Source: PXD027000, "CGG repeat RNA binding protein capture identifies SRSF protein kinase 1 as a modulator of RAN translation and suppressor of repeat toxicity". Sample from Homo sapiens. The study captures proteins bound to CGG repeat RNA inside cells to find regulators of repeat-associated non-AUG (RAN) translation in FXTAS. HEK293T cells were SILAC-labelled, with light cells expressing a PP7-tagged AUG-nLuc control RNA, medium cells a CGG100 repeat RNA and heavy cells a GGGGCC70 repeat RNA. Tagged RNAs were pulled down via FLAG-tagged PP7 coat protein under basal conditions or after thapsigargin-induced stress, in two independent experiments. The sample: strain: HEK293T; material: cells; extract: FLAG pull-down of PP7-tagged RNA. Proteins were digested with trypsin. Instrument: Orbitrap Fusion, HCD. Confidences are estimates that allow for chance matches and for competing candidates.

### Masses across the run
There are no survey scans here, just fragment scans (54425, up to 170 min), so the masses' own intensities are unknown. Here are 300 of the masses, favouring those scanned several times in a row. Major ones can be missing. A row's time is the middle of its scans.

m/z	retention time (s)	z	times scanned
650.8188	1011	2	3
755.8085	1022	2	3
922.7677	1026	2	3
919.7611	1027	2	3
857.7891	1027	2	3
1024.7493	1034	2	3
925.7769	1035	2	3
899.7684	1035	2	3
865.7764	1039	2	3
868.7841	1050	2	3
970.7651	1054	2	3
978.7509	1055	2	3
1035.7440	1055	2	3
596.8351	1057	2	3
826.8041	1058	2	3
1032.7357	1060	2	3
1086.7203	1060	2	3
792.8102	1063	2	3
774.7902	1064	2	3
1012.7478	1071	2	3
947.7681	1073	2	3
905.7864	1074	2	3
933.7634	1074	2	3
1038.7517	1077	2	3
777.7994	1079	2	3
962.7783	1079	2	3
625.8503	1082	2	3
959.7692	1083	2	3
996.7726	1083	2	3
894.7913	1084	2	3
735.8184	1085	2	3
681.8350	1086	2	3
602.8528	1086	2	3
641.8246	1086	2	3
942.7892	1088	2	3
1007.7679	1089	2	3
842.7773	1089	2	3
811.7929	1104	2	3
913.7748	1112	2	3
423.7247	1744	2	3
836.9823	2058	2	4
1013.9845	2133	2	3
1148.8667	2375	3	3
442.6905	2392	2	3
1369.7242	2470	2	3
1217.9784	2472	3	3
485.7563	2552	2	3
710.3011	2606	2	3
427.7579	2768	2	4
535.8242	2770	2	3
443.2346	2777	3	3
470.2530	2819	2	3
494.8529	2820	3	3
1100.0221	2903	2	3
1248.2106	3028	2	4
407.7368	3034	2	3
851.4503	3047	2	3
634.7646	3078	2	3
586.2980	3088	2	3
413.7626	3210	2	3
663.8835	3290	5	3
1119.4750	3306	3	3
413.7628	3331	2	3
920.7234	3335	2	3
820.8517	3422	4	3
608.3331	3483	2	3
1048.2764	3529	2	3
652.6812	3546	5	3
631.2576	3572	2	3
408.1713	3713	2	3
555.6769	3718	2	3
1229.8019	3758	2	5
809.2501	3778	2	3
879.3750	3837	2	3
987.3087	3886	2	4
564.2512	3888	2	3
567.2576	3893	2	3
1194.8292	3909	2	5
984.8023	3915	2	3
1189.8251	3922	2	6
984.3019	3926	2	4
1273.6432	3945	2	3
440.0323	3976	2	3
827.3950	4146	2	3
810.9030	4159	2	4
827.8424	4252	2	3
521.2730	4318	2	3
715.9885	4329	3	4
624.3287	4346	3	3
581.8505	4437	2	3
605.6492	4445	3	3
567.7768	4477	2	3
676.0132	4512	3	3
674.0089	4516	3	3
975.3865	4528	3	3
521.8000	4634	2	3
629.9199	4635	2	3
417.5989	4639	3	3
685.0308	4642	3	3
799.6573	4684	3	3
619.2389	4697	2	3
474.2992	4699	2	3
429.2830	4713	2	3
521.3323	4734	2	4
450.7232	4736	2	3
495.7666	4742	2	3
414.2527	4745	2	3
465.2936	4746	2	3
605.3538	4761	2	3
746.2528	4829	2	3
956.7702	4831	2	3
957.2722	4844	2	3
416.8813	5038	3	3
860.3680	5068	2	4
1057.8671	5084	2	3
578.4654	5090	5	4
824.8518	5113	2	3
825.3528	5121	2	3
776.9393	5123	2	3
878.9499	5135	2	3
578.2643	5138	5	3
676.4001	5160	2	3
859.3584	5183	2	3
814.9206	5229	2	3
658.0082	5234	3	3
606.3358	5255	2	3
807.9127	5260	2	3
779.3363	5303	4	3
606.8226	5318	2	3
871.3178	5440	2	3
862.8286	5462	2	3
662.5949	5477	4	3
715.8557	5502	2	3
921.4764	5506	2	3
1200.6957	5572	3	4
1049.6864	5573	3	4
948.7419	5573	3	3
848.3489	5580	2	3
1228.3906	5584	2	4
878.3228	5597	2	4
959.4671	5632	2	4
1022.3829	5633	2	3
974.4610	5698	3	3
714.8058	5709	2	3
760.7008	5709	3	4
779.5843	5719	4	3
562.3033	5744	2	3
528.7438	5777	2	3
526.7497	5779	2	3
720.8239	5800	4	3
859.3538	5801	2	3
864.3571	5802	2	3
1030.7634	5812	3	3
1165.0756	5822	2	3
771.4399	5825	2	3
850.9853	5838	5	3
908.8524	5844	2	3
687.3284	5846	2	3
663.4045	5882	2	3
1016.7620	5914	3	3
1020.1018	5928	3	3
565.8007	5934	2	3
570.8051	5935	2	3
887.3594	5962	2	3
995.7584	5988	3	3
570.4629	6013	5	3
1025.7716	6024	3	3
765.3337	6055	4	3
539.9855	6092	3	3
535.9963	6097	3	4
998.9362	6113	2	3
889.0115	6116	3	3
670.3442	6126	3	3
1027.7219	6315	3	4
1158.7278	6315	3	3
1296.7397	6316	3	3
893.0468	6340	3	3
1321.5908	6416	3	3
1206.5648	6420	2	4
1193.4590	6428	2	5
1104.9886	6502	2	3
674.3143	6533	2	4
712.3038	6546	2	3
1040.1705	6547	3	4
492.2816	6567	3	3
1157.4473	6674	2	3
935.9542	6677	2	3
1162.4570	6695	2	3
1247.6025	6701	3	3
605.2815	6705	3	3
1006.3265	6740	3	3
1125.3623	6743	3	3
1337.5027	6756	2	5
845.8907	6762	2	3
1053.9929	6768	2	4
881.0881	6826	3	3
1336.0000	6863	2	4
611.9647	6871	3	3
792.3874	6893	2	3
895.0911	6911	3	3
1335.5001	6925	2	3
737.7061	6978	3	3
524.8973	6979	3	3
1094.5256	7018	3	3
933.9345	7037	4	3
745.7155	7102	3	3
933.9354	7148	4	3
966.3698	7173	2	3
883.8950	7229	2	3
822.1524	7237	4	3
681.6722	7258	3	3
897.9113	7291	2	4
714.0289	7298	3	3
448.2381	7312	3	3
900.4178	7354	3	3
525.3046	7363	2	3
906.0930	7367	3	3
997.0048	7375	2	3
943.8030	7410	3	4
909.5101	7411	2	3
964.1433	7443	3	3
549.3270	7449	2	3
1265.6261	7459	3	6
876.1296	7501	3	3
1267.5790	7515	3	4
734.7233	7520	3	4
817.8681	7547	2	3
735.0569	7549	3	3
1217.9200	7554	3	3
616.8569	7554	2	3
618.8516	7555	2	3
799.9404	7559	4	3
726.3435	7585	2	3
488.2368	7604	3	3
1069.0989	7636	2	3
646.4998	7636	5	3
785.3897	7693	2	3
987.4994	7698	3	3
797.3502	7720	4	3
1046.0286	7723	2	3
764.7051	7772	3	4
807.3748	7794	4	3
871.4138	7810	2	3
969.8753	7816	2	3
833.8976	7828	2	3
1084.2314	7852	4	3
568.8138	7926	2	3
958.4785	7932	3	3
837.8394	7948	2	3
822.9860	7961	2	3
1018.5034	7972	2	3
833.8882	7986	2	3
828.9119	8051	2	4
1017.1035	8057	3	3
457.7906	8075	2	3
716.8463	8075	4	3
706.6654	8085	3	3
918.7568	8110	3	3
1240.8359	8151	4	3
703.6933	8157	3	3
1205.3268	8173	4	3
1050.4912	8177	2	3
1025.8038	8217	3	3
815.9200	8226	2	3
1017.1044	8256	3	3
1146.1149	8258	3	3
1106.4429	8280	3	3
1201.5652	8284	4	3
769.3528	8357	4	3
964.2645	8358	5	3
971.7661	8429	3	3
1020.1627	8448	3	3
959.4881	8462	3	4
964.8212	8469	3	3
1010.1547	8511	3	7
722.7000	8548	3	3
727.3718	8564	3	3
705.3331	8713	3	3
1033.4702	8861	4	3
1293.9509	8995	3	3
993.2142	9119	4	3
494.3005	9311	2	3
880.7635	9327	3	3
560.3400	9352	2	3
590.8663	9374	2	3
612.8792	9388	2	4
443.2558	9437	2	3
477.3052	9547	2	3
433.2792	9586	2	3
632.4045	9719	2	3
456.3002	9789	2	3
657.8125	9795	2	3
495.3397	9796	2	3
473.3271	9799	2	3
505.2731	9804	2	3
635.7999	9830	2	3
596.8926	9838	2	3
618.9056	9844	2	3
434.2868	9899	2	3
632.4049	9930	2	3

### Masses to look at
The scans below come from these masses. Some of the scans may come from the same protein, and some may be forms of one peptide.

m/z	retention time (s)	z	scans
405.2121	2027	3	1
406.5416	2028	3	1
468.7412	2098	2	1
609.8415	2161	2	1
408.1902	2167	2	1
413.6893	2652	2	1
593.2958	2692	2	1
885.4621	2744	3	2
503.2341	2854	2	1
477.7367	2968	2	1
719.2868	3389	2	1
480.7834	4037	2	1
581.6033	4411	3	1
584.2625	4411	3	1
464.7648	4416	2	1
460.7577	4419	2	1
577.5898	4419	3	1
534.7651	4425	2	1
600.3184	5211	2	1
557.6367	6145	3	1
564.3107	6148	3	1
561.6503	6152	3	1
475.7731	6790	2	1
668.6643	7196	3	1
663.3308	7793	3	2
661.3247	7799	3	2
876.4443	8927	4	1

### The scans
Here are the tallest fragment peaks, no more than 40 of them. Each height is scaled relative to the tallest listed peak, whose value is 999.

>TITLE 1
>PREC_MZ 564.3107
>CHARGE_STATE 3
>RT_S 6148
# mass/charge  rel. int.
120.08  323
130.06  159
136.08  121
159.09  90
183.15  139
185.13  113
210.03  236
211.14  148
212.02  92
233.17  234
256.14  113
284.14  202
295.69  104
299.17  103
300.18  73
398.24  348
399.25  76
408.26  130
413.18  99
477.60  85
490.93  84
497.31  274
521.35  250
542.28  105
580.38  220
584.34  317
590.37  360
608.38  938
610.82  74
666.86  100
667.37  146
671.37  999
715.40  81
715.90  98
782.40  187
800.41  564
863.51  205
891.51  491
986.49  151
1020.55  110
Putative peptide: R[+10.0083]LQLSPWESSVVNR[+10.0083]
Confidence in the match: 99%
From: Ensconsin (MAP7, Q14244)
Peak labels: 159.09: immonium W, 185.13: y1, 256.14: PW-28 internal, 284.14: PW internal, 295.69: b5-18^2, 299.17: y2, 398.24: y3, 408.26: b3, 413.18: PWE internal, 497.31: y4, 521.35: b4, 542.28: y9^2, 580.38: a5, 584.34: y5, 590.37: b5-18, 608.38: b5, 671.37: y6, 782.40: y7-18, 800.41: y7, 863.51: a7, 891.51: b7, 986.49: y8, 1020.55: b8

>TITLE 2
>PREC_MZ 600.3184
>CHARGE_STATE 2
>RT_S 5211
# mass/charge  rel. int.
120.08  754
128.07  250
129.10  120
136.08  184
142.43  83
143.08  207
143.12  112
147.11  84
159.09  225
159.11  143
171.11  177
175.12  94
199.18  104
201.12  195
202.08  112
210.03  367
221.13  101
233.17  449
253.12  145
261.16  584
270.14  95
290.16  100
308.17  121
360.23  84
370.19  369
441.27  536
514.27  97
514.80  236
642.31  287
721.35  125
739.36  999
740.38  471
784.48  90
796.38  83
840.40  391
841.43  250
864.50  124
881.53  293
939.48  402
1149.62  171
Putative peptide: LFVTPPEGSSR[+10.0083]
Confidence in the match: 99%
From: Ensconsin (MAP7, Q14244)
Peak labels: 120.08: immonium F, 201.12: VT internal, 233.17: a2, 261.16: b2, 360.23: b3, 370.19: y7^2, 642.31: y6, 721.35: y7-18, 739.36: y7, 840.40: y8, 841.43: b8, 939.48: y9

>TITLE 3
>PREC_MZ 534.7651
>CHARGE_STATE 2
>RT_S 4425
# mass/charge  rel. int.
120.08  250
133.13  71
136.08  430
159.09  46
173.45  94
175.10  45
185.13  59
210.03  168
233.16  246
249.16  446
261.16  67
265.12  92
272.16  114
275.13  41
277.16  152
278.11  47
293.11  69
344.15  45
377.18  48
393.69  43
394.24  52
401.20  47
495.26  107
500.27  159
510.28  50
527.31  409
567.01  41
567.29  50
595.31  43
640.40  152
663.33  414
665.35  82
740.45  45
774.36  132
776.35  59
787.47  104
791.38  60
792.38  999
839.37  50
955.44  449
Putative peptide: IYEYVESR[+10.0083]
Confidence in the match: 99%
From: U4/U6 small nuclear ribonucleoprotein Prp31 (PRPF31, Q8WWY3)
Peak labels: 136.08: immonium Y, 185.13: y1, 249.16: a2, 265.12: YE-28 internal, 272.16: y2, 277.16: b2, 293.11: YE internal, 401.20: y3, 500.27: y4, 663.33: y5, 774.36: y6-18, 792.38: y6, 955.44: y7

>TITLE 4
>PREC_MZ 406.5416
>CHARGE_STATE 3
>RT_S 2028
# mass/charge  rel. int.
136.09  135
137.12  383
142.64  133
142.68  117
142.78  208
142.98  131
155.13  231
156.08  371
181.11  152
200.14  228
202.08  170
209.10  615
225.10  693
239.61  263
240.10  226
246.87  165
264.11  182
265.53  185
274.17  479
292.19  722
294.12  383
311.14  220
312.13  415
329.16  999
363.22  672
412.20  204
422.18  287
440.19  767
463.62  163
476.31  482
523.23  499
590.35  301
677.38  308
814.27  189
Putative peptide: HSSQTSNLAHK[+8.0142]
Confidence in the match: 99%
From: Cyclin-T1 (CCNT1, O60563)
Peak labels: 137.12: y1-18, 155.13: y1, 181.11: AH-28 internal, 202.08: SN internal, 209.10: AH internal, 225.10: b2, 274.17: y2-18, 292.19: y2, 294.12: b3-18, 312.13: b3, 363.22: y3, 412.20: a4, 422.18: b4-18, 440.19: b4, 476.31: y4, 523.23: b5-18, 590.35: y5, 677.38: y6

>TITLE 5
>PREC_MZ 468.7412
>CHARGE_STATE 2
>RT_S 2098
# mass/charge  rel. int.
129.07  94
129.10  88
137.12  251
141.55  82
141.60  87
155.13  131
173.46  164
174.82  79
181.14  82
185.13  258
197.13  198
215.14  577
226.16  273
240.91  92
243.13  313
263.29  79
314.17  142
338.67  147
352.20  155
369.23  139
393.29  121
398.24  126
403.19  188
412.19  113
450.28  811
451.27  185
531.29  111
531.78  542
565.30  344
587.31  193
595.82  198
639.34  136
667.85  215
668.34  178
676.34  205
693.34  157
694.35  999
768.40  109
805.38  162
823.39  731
Putative peptide: LEEDK[+8.0142]ER[+10.0083]
Confidence in the match: 99%
From: Ensconsin (MAP7, Q14244)
Peak labels: 185.13: y1, 215.14: a2, 243.13: b2, 314.17: y2, 338.67: y5-18^2, 403.19: y6-18^2, 412.19: y6^2, 450.28: y3, 565.30: y4, 676.34: y5-18, 694.35: y5, 805.38: y6-18, 823.39: y6

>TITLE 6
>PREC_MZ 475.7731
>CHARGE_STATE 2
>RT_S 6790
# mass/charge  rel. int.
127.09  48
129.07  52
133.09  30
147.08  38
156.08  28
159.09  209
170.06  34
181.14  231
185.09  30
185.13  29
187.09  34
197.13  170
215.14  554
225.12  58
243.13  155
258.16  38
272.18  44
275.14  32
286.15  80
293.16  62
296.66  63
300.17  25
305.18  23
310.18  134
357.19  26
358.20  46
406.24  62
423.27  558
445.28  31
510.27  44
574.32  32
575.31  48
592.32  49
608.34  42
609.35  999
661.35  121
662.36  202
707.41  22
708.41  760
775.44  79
Putative peptide: EIVWLER[+6.0201]
Confidence in the match: 99%
From: Ensconsin (MAP7, Q14244)
Peak labels: 159.09: immonium W, 181.14: y1, 215.14: a2, 225.12: b2-18, 243.13: b2, 258.16: VW-28 internal, 272.18: WL-28 internal, 286.15: VW internal, 293.16: y2-17, 296.66: y4-17^2, 300.17: WL internal, 305.18: y4^2, 310.18: y2, 406.24: y3-17, 423.27: y3, 510.27: b4-18, 592.32: y4-17, 609.35: y4, 708.41: y5

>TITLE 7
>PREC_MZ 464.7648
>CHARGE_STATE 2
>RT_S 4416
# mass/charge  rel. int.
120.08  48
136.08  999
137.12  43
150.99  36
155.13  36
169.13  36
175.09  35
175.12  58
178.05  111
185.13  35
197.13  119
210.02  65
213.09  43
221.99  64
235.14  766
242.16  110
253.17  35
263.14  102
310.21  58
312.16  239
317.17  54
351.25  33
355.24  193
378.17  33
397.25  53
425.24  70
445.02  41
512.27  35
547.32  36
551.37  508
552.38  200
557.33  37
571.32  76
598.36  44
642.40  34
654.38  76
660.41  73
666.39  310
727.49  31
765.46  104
Putative peptide: YVDPVISK[+8.0142]
Confidence in the match: 99%
From: Ensconsin (MAP7, Q14244)
Peak labels: 136.08: immonium Y, 137.12: y1-18, 155.13: y1, 169.13: PV-28 internal, 197.13: PV internal, 213.09: DP internal, 235.14: a2, 242.16: y2, 263.14: b2, 310.21: PVI internal, 312.16: VDP internal, 355.24: y3, 378.17: b3, 397.25: PVIS internal, 425.24: DPVI internal, 551.37: y5, 666.39: y6, 765.46: y7

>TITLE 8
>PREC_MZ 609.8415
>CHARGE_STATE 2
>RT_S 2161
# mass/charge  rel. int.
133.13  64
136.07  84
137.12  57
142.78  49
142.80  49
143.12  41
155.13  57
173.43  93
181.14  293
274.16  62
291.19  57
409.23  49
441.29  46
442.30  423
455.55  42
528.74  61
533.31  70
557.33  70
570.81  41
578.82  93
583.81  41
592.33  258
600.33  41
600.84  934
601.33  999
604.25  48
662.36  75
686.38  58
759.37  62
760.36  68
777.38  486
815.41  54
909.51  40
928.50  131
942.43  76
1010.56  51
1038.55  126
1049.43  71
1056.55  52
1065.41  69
Putative peptide: QR[+6.0201]LEEDK[+4.0251]ER[+6.0201]
Confidence in the match: 99%
From: Ensconsin (MAP7, Q14244)
Peak labels: 181.14: y1, 274.16: b2-17, 291.19: b2, 442.30: y3, 533.31: b4, 557.33: y4, 600.84: precursor-18^2, 601.33: precursor-17^2, 662.36: b5, 686.38: y5, 759.37: b6-18, 760.36: b6-17, 777.38: b6, 815.41: y6, 909.51: b7, 928.50: y7, 1010.56: a8, 1038.55: b8

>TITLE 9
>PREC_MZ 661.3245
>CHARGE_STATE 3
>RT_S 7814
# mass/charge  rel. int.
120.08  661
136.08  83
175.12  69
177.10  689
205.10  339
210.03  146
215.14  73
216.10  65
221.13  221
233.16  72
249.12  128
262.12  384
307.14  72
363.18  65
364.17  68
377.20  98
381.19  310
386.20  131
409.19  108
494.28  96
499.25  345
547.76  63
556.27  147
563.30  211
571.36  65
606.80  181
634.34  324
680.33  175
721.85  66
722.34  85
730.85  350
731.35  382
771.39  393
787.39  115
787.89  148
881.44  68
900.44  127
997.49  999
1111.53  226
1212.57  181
Putative peptide: GFGFITFTNPEHASVAMR
Confidence in the match: 99%
From: RNA-binding protein 3 (RBM3, P98179)
Peak labels: 120.08: immonium F, 175.12: y1, 177.10: a2, 205.10: b2, 215.14: IT internal, 216.10: TN internal, 221.13: TF-28 internal, 249.12: TF internal, 262.12: b3, 377.20: y3, 381.19: a4, 386.20: y7^2, 409.19: b4, 499.25: y9^2, 547.76: y10-17^2, 556.27: y10^2, 563.30: y5, 606.80: y11^2, 634.34: y6, 680.33: y12^2, 721.85: y13-18^2, 722.34: y13-17^2, 730.85: y13^2, 731.35: y13^2 isotope, 771.39: y7, 787.39: y14^2, 787.89: y14^2 isotope, 900.44: y8, 997.49: y9, 1111.53: y10, 1212.57: y11

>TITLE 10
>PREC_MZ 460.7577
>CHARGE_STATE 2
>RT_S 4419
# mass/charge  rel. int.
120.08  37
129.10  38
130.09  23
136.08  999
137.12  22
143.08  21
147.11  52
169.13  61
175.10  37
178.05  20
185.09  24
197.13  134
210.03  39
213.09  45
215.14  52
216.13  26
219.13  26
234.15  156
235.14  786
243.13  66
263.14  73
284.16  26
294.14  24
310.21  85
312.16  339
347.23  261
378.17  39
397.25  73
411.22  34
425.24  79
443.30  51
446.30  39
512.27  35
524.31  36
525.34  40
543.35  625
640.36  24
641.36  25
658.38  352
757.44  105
Compared with scan 7, the neutral mass is about 8.01 Da lighter. Shared peaks include that scan's b2 and b3. Moved by the same mass: scan 7's y1 to 147.11, y2 to 234.15, y3 to 347.23, y5 to 543.35, y6 to 658.38.
Putative peptide: YVDPVISK
Confidence in the match: 99%
From: Ensconsin (MAP7, Q14244)
Peak labels: 129.10: y1-18, 130.09: y1-17, 136.08: immonium Y, 147.11: y1, 169.13: PV-28 internal, 185.09: DP-28 internal, 197.13: PV internal, 213.09: DP internal, 215.14: y4-17^2, 216.13: y2-18, 234.15: y2, 235.14: a2, 263.14: b2, 310.21: PVI internal, 312.16: VDP internal, 347.23: y3, 378.17: b3, 397.25: PVIS internal, 411.22: VDPV internal, 425.24: DPVI internal, 446.30: y4, 525.34: y5-18, 543.35: y5, 658.38: y6, 757.44: y7

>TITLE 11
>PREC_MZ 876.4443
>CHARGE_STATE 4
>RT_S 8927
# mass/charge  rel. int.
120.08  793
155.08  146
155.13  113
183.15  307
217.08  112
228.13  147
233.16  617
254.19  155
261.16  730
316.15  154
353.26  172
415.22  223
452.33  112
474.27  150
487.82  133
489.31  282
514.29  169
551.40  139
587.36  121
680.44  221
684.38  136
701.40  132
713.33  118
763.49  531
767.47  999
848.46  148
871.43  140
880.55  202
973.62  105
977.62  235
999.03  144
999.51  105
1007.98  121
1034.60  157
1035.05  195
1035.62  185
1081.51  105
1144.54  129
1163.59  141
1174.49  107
Putative peptide: LFVGGLNFNTDEQALEDHFSSFGPISEVVVVK[+8.0142]
Confidence in the match: 90%
From: RNA-binding protein 3 (RBM3, P98179)
Peak labels: 120.08: immonium F, 155.08: GP internal, 155.13: y1, 217.08: TD internal, 228.13: LN internal, 233.16: a2, 254.19: y2, 261.16: b2, 316.15: SEV internal, 353.26: y3, 415.22: SEVV internal, 452.33: y4, 474.27: b5, 489.31: y9^2, 551.40: y5, 587.36: b6, 680.44: y6, 684.38: b7-17, 701.40: b7, 767.47: y7, 848.46: b8, 880.55: y8, 977.62: y9, 999.03: y18^2

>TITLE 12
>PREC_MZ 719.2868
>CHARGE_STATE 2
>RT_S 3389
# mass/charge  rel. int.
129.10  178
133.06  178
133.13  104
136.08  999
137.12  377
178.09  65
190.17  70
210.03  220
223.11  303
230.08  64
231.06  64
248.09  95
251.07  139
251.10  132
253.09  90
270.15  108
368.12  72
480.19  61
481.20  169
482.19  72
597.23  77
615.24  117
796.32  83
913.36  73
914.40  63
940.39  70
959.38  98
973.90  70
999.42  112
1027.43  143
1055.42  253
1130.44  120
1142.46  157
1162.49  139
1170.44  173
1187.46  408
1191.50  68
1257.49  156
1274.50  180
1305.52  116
Putative peptide: YSGGNYRDNYDN
Confidence in the match: 99%
From: RNA-binding protein 3 (RBM3, P98179)
Peak labels: 133.06: y1, 136.08: immonium Y, 223.11: a2, 230.08: y2-18, 231.06: y2-17, 248.09: y2, 251.10: b2, 480.19: y7^2, 796.32: y6, 913.36: b8, 959.38: y7, 999.42: a9, 1027.43: b9, 1055.42: y8-18, 1130.44: y9, 1170.44: y10-17, 1187.46: y10, 1274.50: y11, 1305.52: b11

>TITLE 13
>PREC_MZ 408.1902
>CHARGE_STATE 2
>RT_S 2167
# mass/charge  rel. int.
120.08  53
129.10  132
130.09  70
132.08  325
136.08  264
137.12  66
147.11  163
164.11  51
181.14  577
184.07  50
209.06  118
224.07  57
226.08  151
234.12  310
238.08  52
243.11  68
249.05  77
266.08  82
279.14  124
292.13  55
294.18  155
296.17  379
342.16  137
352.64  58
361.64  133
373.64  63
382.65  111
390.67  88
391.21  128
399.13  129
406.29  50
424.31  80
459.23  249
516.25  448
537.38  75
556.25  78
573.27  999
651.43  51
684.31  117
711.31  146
Putative peptide: NQGGYDR[+6.0201]
Confidence in the match: 99%
From: RNA-binding protein 3 (RBM3, P98179)
Peak labels: 136.08: immonium Y, 164.11: y1-17, 181.14: y1, 226.08: b2-17, 243.11: b2, 279.14: y2-17, 296.17: y2, 342.16: y6-18^2, 459.23: y3, 516.25: y4, 556.25: y5-17, 573.27: y5, 684.31: y6-17

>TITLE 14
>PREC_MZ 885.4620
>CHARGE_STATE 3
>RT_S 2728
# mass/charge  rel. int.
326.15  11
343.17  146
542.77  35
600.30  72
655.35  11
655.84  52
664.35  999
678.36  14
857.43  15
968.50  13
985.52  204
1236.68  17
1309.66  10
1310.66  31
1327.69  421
Putative peptide: no confident match

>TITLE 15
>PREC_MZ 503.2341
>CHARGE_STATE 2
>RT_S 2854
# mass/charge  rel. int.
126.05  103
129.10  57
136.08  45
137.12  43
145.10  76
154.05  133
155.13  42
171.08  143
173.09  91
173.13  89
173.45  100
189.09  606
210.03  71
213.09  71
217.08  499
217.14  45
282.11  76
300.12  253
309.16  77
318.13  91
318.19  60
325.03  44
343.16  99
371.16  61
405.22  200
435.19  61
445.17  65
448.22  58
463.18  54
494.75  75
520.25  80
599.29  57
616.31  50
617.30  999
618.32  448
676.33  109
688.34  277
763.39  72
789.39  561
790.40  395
Putative peptide: SETAPDSYK[+8.0142]
Confidence in the match: 99%
From: Ensconsin (MAP7, Q14244)
Peak labels: 136.08: immonium Y, 137.12: y1-18, 145.10: TA-28 internal, 155.13: y1, 173.09: TA internal, 189.09: a2, 213.09: PD internal, 217.08: b2, 300.12: b3-18, 309.16: y5^2, 318.13: b3, 318.19: y2, 371.16: b4-18, 405.22: y3, 463.18: PDSY internal, 520.25: y4, 599.29: y5-18, 617.30: y5, 688.34: y6, 789.39: y7

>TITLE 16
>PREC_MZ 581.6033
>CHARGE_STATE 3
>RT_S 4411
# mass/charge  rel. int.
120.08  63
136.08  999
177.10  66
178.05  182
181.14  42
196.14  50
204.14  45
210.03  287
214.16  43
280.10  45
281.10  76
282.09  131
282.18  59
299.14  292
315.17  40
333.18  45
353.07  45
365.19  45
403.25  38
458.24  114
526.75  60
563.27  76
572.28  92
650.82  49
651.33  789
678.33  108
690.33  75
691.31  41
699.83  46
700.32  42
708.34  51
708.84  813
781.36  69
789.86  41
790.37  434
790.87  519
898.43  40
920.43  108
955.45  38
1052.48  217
Putative peptide: YYDSR[+6.0201]PGGYGYGYGR[+6.0201]
Confidence in the match: 99%
From: RNA-binding protein 3 (RBM3, P98179)
Peak labels: 136.08: immonium Y, 181.14: y1, 299.14: a2, 365.19: DSR[+6.0201] internal, 458.24: y4, 526.75: y10^2, 651.33: y12^2, 678.33: y6, 691.31: b5, 699.83: y13-18^2, 700.32: y13-17^2, 708.84: y13^2, 781.36: y14-18^2, 790.37: y14^2, 790.87: y14^2 isotope, 955.45: y9, 1052.48: y10

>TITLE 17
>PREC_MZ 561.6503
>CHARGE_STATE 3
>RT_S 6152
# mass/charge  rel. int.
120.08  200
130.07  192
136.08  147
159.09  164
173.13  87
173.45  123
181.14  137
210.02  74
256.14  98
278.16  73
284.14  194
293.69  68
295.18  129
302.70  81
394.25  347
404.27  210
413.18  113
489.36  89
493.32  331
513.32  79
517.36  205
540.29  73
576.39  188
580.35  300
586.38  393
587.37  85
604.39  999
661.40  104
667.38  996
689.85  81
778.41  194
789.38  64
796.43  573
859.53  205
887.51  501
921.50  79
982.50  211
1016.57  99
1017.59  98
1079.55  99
Putative peptide: R[+6.0201]LQLSPWESSVVNR[+6.0201]
Confidence in the match: 99%
From: Ensconsin (MAP7, Q14244)
Peak labels: 159.09: immonium W, 181.14: y1, 256.14: PW-28 internal, 278.16: y2-17, 284.14: PW internal, 293.69: b5-18^2, 295.18: y2, 302.70: b5^2, 394.25: y3, 404.27: b3, 413.18: PWE internal, 489.36: a4, 493.32: y4, 517.36: b4, 540.29: y9^2, 576.39: a5, 580.35: y5, 586.38: b5-18, 604.39: b5, 667.38: y6, 778.41: y7-18, 796.43: y7, 859.53: a7, 887.51: b7, 982.50: y8, 1016.57: b8, 1079.55: y9

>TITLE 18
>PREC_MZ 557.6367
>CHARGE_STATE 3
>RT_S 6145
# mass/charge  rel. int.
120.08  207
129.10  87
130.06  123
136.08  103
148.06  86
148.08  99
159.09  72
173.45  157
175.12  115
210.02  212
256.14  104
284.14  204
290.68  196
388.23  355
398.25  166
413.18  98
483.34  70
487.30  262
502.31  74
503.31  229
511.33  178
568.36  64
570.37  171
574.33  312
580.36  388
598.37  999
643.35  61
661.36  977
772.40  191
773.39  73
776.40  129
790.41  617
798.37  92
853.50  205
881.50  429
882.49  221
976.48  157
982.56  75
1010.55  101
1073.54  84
Putative peptide: RLQLSPWESSVVNR
Confidence in the match: 99%
From: Ensconsin (MAP7, Q14244)
Peak labels: 159.09: immonium W, 175.12: y1, 256.14: PW-28 internal, 284.14: PW internal, 290.68: b5-18^2, 388.23: y3, 398.25: b3, 413.18: PWE internal, 483.34: a4, 487.30: y4, 511.33: b4, 570.37: a5, 574.33: y5, 580.36: b5-18, 598.37: b5, 643.35: y6-18, 661.36: y6, 772.40: y7-18, 790.41: y7, 881.50: b7, 976.48: y8, 1010.55: b8, 1073.54: y9

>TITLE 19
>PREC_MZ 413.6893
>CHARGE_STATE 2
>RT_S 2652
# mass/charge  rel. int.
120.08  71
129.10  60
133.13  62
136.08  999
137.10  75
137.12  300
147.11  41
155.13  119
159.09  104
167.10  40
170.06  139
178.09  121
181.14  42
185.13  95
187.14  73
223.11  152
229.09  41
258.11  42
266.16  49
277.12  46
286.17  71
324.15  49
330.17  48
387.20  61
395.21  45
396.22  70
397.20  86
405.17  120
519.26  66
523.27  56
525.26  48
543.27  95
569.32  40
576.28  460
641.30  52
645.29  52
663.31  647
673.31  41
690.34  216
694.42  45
Compared with scan 12, the neutral mass is about 611.19 Da lighter. Shifted by that mass: that scan's y6 to 185.13 (y1 here), y9 to 519.26 (y4 here), y10 to 576.28 (y5 here), y11 to 663.31 (y6 here).
Putative peptide: YSGGNYR[+10.0083]
Confidence in the match: 98%
From: RNA-binding protein 3 (RBM3, P98179)
Peak labels: 136.08: immonium Y, 185.13: y1, 223.11: a2, 229.09: GGN internal, 405.17: precursor-17^2, 519.26: y4, 576.28: y5, 645.29: y6-18, 663.31: y6

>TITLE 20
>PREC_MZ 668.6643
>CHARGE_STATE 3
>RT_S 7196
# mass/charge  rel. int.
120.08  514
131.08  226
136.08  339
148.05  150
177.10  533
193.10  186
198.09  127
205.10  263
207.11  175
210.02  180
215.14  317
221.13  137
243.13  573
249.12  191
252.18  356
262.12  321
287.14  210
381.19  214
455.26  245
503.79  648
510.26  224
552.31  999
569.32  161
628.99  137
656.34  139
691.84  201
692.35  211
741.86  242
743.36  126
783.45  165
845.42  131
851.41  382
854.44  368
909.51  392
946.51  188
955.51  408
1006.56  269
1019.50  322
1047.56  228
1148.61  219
Putative peptide: GFGFITFTNPEHASVAM[+15.9949]R[+6.0201]
Confidence in the match: 40%
From: RNA-binding protein 3 (RBM3, P98179), if the peptide is right
Peak labels: 120.08: immonium F, 177.10: a2, 205.10: b2, 262.12: b3, 510.26: y9^2, 656.34: y6, 741.86: y13^2, 955.51: y9-64, 1019.50: y9

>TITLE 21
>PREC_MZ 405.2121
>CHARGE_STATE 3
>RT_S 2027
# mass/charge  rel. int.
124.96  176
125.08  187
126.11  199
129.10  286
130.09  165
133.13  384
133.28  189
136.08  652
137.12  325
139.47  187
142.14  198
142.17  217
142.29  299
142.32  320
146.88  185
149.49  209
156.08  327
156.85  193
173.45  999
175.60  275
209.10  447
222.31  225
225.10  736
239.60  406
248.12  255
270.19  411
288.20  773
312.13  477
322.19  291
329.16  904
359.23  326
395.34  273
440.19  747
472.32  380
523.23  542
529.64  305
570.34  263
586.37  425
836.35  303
Relative to scan 4, the neutral mass is about 3.99 Da lighter. Recurring here: that scan's b2, b3 and b4. Shifted by that mass: that scan's y2 to 288.20, y3 to 359.23, y4 to 472.32, y5 to 586.37.
Putative peptide: HSSQTSNLAHK[+4.0251]
Confidence in the match: 99%
From: Cyclin-T1 (CCNT1, O60563)
Peak labels: 133.13: y1-18, 225.10: b2, 270.19: y2-18, 288.20: y2, 312.13: b3, 322.19: LAH internal, 359.23: y3, 440.19: b4, 472.32: y4, 523.23: b5-18, 586.37: y5

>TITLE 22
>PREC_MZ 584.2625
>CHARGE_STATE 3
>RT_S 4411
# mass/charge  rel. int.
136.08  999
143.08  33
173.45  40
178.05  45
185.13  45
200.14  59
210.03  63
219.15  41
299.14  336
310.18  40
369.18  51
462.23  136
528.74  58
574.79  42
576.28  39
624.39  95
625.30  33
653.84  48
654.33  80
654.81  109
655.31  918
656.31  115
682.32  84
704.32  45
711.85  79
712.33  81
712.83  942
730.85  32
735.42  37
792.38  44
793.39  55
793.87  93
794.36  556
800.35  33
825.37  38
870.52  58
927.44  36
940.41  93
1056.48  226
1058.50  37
Relative to scan 16, this peptide measures about 7.98 Da heavier. Moved by the same mass, divided by the ion's charge: that scan's y12^2 to 655.31, y13^2 to 712.83, y14^2 to 794.36.
Putative peptide: YYDSR[+10.0083]PGGYGYGYGR[+10.0083]
Confidence in the match: 99%
From: RNA-binding protein 3 (RBM3, P98179)
Peak labels: 136.08: immonium Y, 185.13: y1, 299.14: a2, 369.18: DSR[+10.0083] internal, 462.23: y4, 528.74: y10^2, 625.30: y5, 655.31: y12^2, 682.32: y6, 704.32: y13-17^2, 712.83: y13^2, 794.36: y14^2, 1056.48: y10

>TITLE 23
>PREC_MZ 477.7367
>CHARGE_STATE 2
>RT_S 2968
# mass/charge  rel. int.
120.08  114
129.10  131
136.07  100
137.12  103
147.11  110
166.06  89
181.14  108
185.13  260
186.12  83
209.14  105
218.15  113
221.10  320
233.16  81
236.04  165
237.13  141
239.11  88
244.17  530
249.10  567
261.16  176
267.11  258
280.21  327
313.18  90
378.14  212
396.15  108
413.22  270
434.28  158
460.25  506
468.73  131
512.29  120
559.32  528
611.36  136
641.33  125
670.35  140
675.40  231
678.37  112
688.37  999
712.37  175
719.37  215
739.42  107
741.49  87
Putative peptide: EHEVFQR[+10.0083]
Confidence in the match: 99%
From: DnaJ homolog subfamily A member 2 (DNAJA2, O60884)
Peak labels: 120.08: immonium F, 185.13: y1, 239.11: a2, 249.10: b2-18, 267.11: b2, 313.18: y2, 378.14: b3-18, 396.15: b3, 413.22: y6^2, 460.25: y3, 468.73: precursor-18^2, 559.32: y4, 670.35: y5-18, 688.37: y5

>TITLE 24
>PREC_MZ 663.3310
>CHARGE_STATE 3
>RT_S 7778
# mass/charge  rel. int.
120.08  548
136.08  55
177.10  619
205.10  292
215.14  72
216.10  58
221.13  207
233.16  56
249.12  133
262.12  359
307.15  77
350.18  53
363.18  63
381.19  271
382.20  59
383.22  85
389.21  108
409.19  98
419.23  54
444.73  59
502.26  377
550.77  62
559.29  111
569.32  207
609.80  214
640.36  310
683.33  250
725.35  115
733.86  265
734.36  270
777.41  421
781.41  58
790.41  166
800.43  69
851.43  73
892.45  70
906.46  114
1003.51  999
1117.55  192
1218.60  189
Compared with scan 9, the neutral mass is about 6.02 Da heavier. Recurring here: that scan's b2, b3 and b4. Shifted by that mass, divided by the ion's charge: scan 9's y3 to 383.22, y5 to 569.32, y6 to 640.36, y7 to 777.41, y7^2 to 389.21.
Putative peptide: GFGFITFTNPEHASVAMR[+6.0201]
Confidence in the match: 99%
From: RNA-binding protein 3 (RBM3, P98179)
Peak labels: 120.08: immonium F, 177.10: a2, 205.10: b2, 215.14: IT internal, 216.10: TN internal, 221.13: TF-28 internal, 249.12: TF internal, 262.12: b3, 381.19: a4, 383.22: y3, 389.21: y7^2, 409.19: b4, 419.23: GFIT internal, 444.73: y8-18^2, 502.26: y9^2, 550.77: y10-17^2, 559.29: y10^2, 569.32: y5, 609.80: y11^2, 640.36: y6, 683.33: y12^2, 725.35: y13-17^2, 733.86: y13^2, 734.36: y13^2 isotope, 777.41: y7, 781.41: y14-18^2, 790.41: y14^2, 892.45: y16^2, 906.46: y8, 1003.51: y9, 1117.55: y10, 1218.60: y11

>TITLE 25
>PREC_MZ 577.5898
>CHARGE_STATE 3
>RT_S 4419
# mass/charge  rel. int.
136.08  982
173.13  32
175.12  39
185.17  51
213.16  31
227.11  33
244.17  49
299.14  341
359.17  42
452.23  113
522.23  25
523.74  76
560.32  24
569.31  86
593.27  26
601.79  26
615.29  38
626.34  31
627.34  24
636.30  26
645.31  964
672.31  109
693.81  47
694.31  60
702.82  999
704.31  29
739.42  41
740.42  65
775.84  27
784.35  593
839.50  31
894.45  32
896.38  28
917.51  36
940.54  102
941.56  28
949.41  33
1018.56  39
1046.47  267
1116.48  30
Against scan 16, this peptide measures about 12.04 Da lighter. Shifted by that mass, divided by the ion's charge: scan 16's y12^2 to 645.31, y13^2 to 702.82, y14^2 to 784.35.
Putative peptide: YYDSRPGGYGYGYGR
Confidence in the match: 99%
From: RNA-binding protein 3 (RBM3, P98179)
Peak labels: 136.08: immonium Y, 175.12: y1, 299.14: a2, 359.17: DSR internal, 452.23: y4, 522.23: YDSR internal, 523.74: y10^2, 593.27: y11-17^2, 601.79: y11^2, 615.29: y5, 636.30: y12-18^2, 645.31: y12^2, 672.31: y6, 693.81: y13-18^2, 694.31: y13-17^2, 702.82: y13^2, 775.84: y14-17^2, 784.35: y14^2, 896.38: b8, 949.41: y9, 1046.47: y10, 1116.48: b10

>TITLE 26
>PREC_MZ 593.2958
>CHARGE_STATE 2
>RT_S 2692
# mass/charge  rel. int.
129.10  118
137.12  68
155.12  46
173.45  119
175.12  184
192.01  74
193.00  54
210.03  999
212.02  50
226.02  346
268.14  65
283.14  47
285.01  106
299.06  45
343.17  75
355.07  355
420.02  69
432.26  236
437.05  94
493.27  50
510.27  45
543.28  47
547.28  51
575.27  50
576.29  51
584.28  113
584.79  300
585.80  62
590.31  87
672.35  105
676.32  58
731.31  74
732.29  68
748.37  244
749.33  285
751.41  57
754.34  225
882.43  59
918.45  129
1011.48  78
Putative peptide: [-17.0265]-QRLEEDKER
Confidence in the match: 99%
From: Ensconsin (MAP7, Q14244)
Peak labels: 175.12: y1, 268.14: b2, 432.26: y3, 510.27: b4, 547.28: y4, 584.28: precursor-18^2, 584.79: precursor-17^2, 676.32: y5, 754.34: b6, 882.43: b7, 918.45: y7, 1011.48: b8

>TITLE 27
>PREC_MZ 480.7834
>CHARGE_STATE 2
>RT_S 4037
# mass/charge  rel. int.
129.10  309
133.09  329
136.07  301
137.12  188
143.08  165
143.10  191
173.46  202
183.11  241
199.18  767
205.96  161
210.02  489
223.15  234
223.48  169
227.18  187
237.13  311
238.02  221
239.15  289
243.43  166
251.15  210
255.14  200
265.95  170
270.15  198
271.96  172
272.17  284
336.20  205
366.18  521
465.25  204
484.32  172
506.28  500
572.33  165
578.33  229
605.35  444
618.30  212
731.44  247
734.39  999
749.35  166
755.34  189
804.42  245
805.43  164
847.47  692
Putative peptide: ILEVHVDK[+8.0142]
Confidence in the match: 99%
From: DnaJ homolog subfamily A member 2 (DNAJA2, O60884)
Peak labels: 137.12: y1-18, 199.18: a2, 227.18: b2, 270.15: y2, 336.20: VHV internal, 366.18: EVH internal, 465.25: EVHV internal, 506.28: y4, 605.35: y5, 734.39: y6, 847.47: y7

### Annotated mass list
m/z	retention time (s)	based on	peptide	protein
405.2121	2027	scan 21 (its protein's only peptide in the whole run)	HSSQTSNLAHK[+4.0251]	CCNT1 (rests on one peptide)
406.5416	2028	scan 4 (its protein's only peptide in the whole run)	HSSQTSNLAHK[+8.0142]	CCNT1 (rests on one peptide)
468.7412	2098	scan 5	LEEDK[+8.0142]ER[+10.0083]	MAP7
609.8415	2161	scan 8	QR[+6.0201]LEEDK[+4.0251]ER[+6.0201]	MAP7
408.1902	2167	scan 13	NQGGYDR[+6.0201]	RBM3
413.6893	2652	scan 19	YSGGNYR[+10.0083]	RBM3
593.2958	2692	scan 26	[-17.0265]-QRLEEDKER	MAP7
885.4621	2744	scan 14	unknown	-
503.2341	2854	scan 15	SETAPDSYK[+8.0142]	MAP7
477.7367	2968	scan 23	EHEVFQR[+10.0083]	DNAJA2
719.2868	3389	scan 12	YSGGNYRDNYDN	RBM3
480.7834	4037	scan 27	ILEVHVDK[+8.0142]	DNAJA2
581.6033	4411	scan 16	YYDSR[+6.0201]PGGYGYGYGR[+6.0201]	RBM3
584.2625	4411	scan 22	YYDSR[+10.0083]PGGYGYGYGR[+10.0083]	RBM3
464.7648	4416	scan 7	YVDPVISK[+8.0142]	MAP7
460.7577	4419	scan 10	YVDPVISK	MAP7
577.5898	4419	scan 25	YYDSRPGGYGYGYGR	RBM3
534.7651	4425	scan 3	IYEYVESR[+10.0083]	PRPF31
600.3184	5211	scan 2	LFVTPPEGSSR[+10.0083]	MAP7
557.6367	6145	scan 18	RLQLSPWESSVVNR	MAP7
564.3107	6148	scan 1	R[+10.0083]LQLSPWESSVVNR[+10.0083]	MAP7
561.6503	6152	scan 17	R[+6.0201]LQLSPWESSVVNR[+6.0201]	MAP7
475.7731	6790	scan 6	EIVWLER[+6.0201]	MAP7
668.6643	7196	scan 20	GFGFITFTNPEHASVAM[+15.9949]R[+6.0201] (only a guess)	RBM3, if the peptide is right
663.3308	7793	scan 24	GFGFITFTNPEHASVAMR[+6.0201]	RBM3
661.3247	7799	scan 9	GFGFITFTNPEHASVAMR	RBM3
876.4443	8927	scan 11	LFVGGLNFNTDEQALEDHFSSFGPISEVVVVK[+8.0142]	RBM3

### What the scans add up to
- Scans 1, 2, 5, 6, 7, 8, 10, 15, 17, 18 and 26: 7 peptides of Ensconsin (MAP7, Q14244). These scans cover residues 20-28, 85-91, 130-138, 190-197, 215-228 and 274-284 of its 749 residues.
- Scans 9, 11, 12, 13, 16, 19, 22, 24 and 25: 6 peptides of RNA-binding protein 3 (RBM3, P98179). These scans cover residues 8-39, 48-65, 117-131 and 139-157 of its 157 residues. Scan 20 may belong here too.
- Scans 23 and 27: 2 peptides of DnaJ homolog subfamily A member 2 (DNAJA2, O60884). These scans cover residues 216-223 and 256-262 of its 412 residues.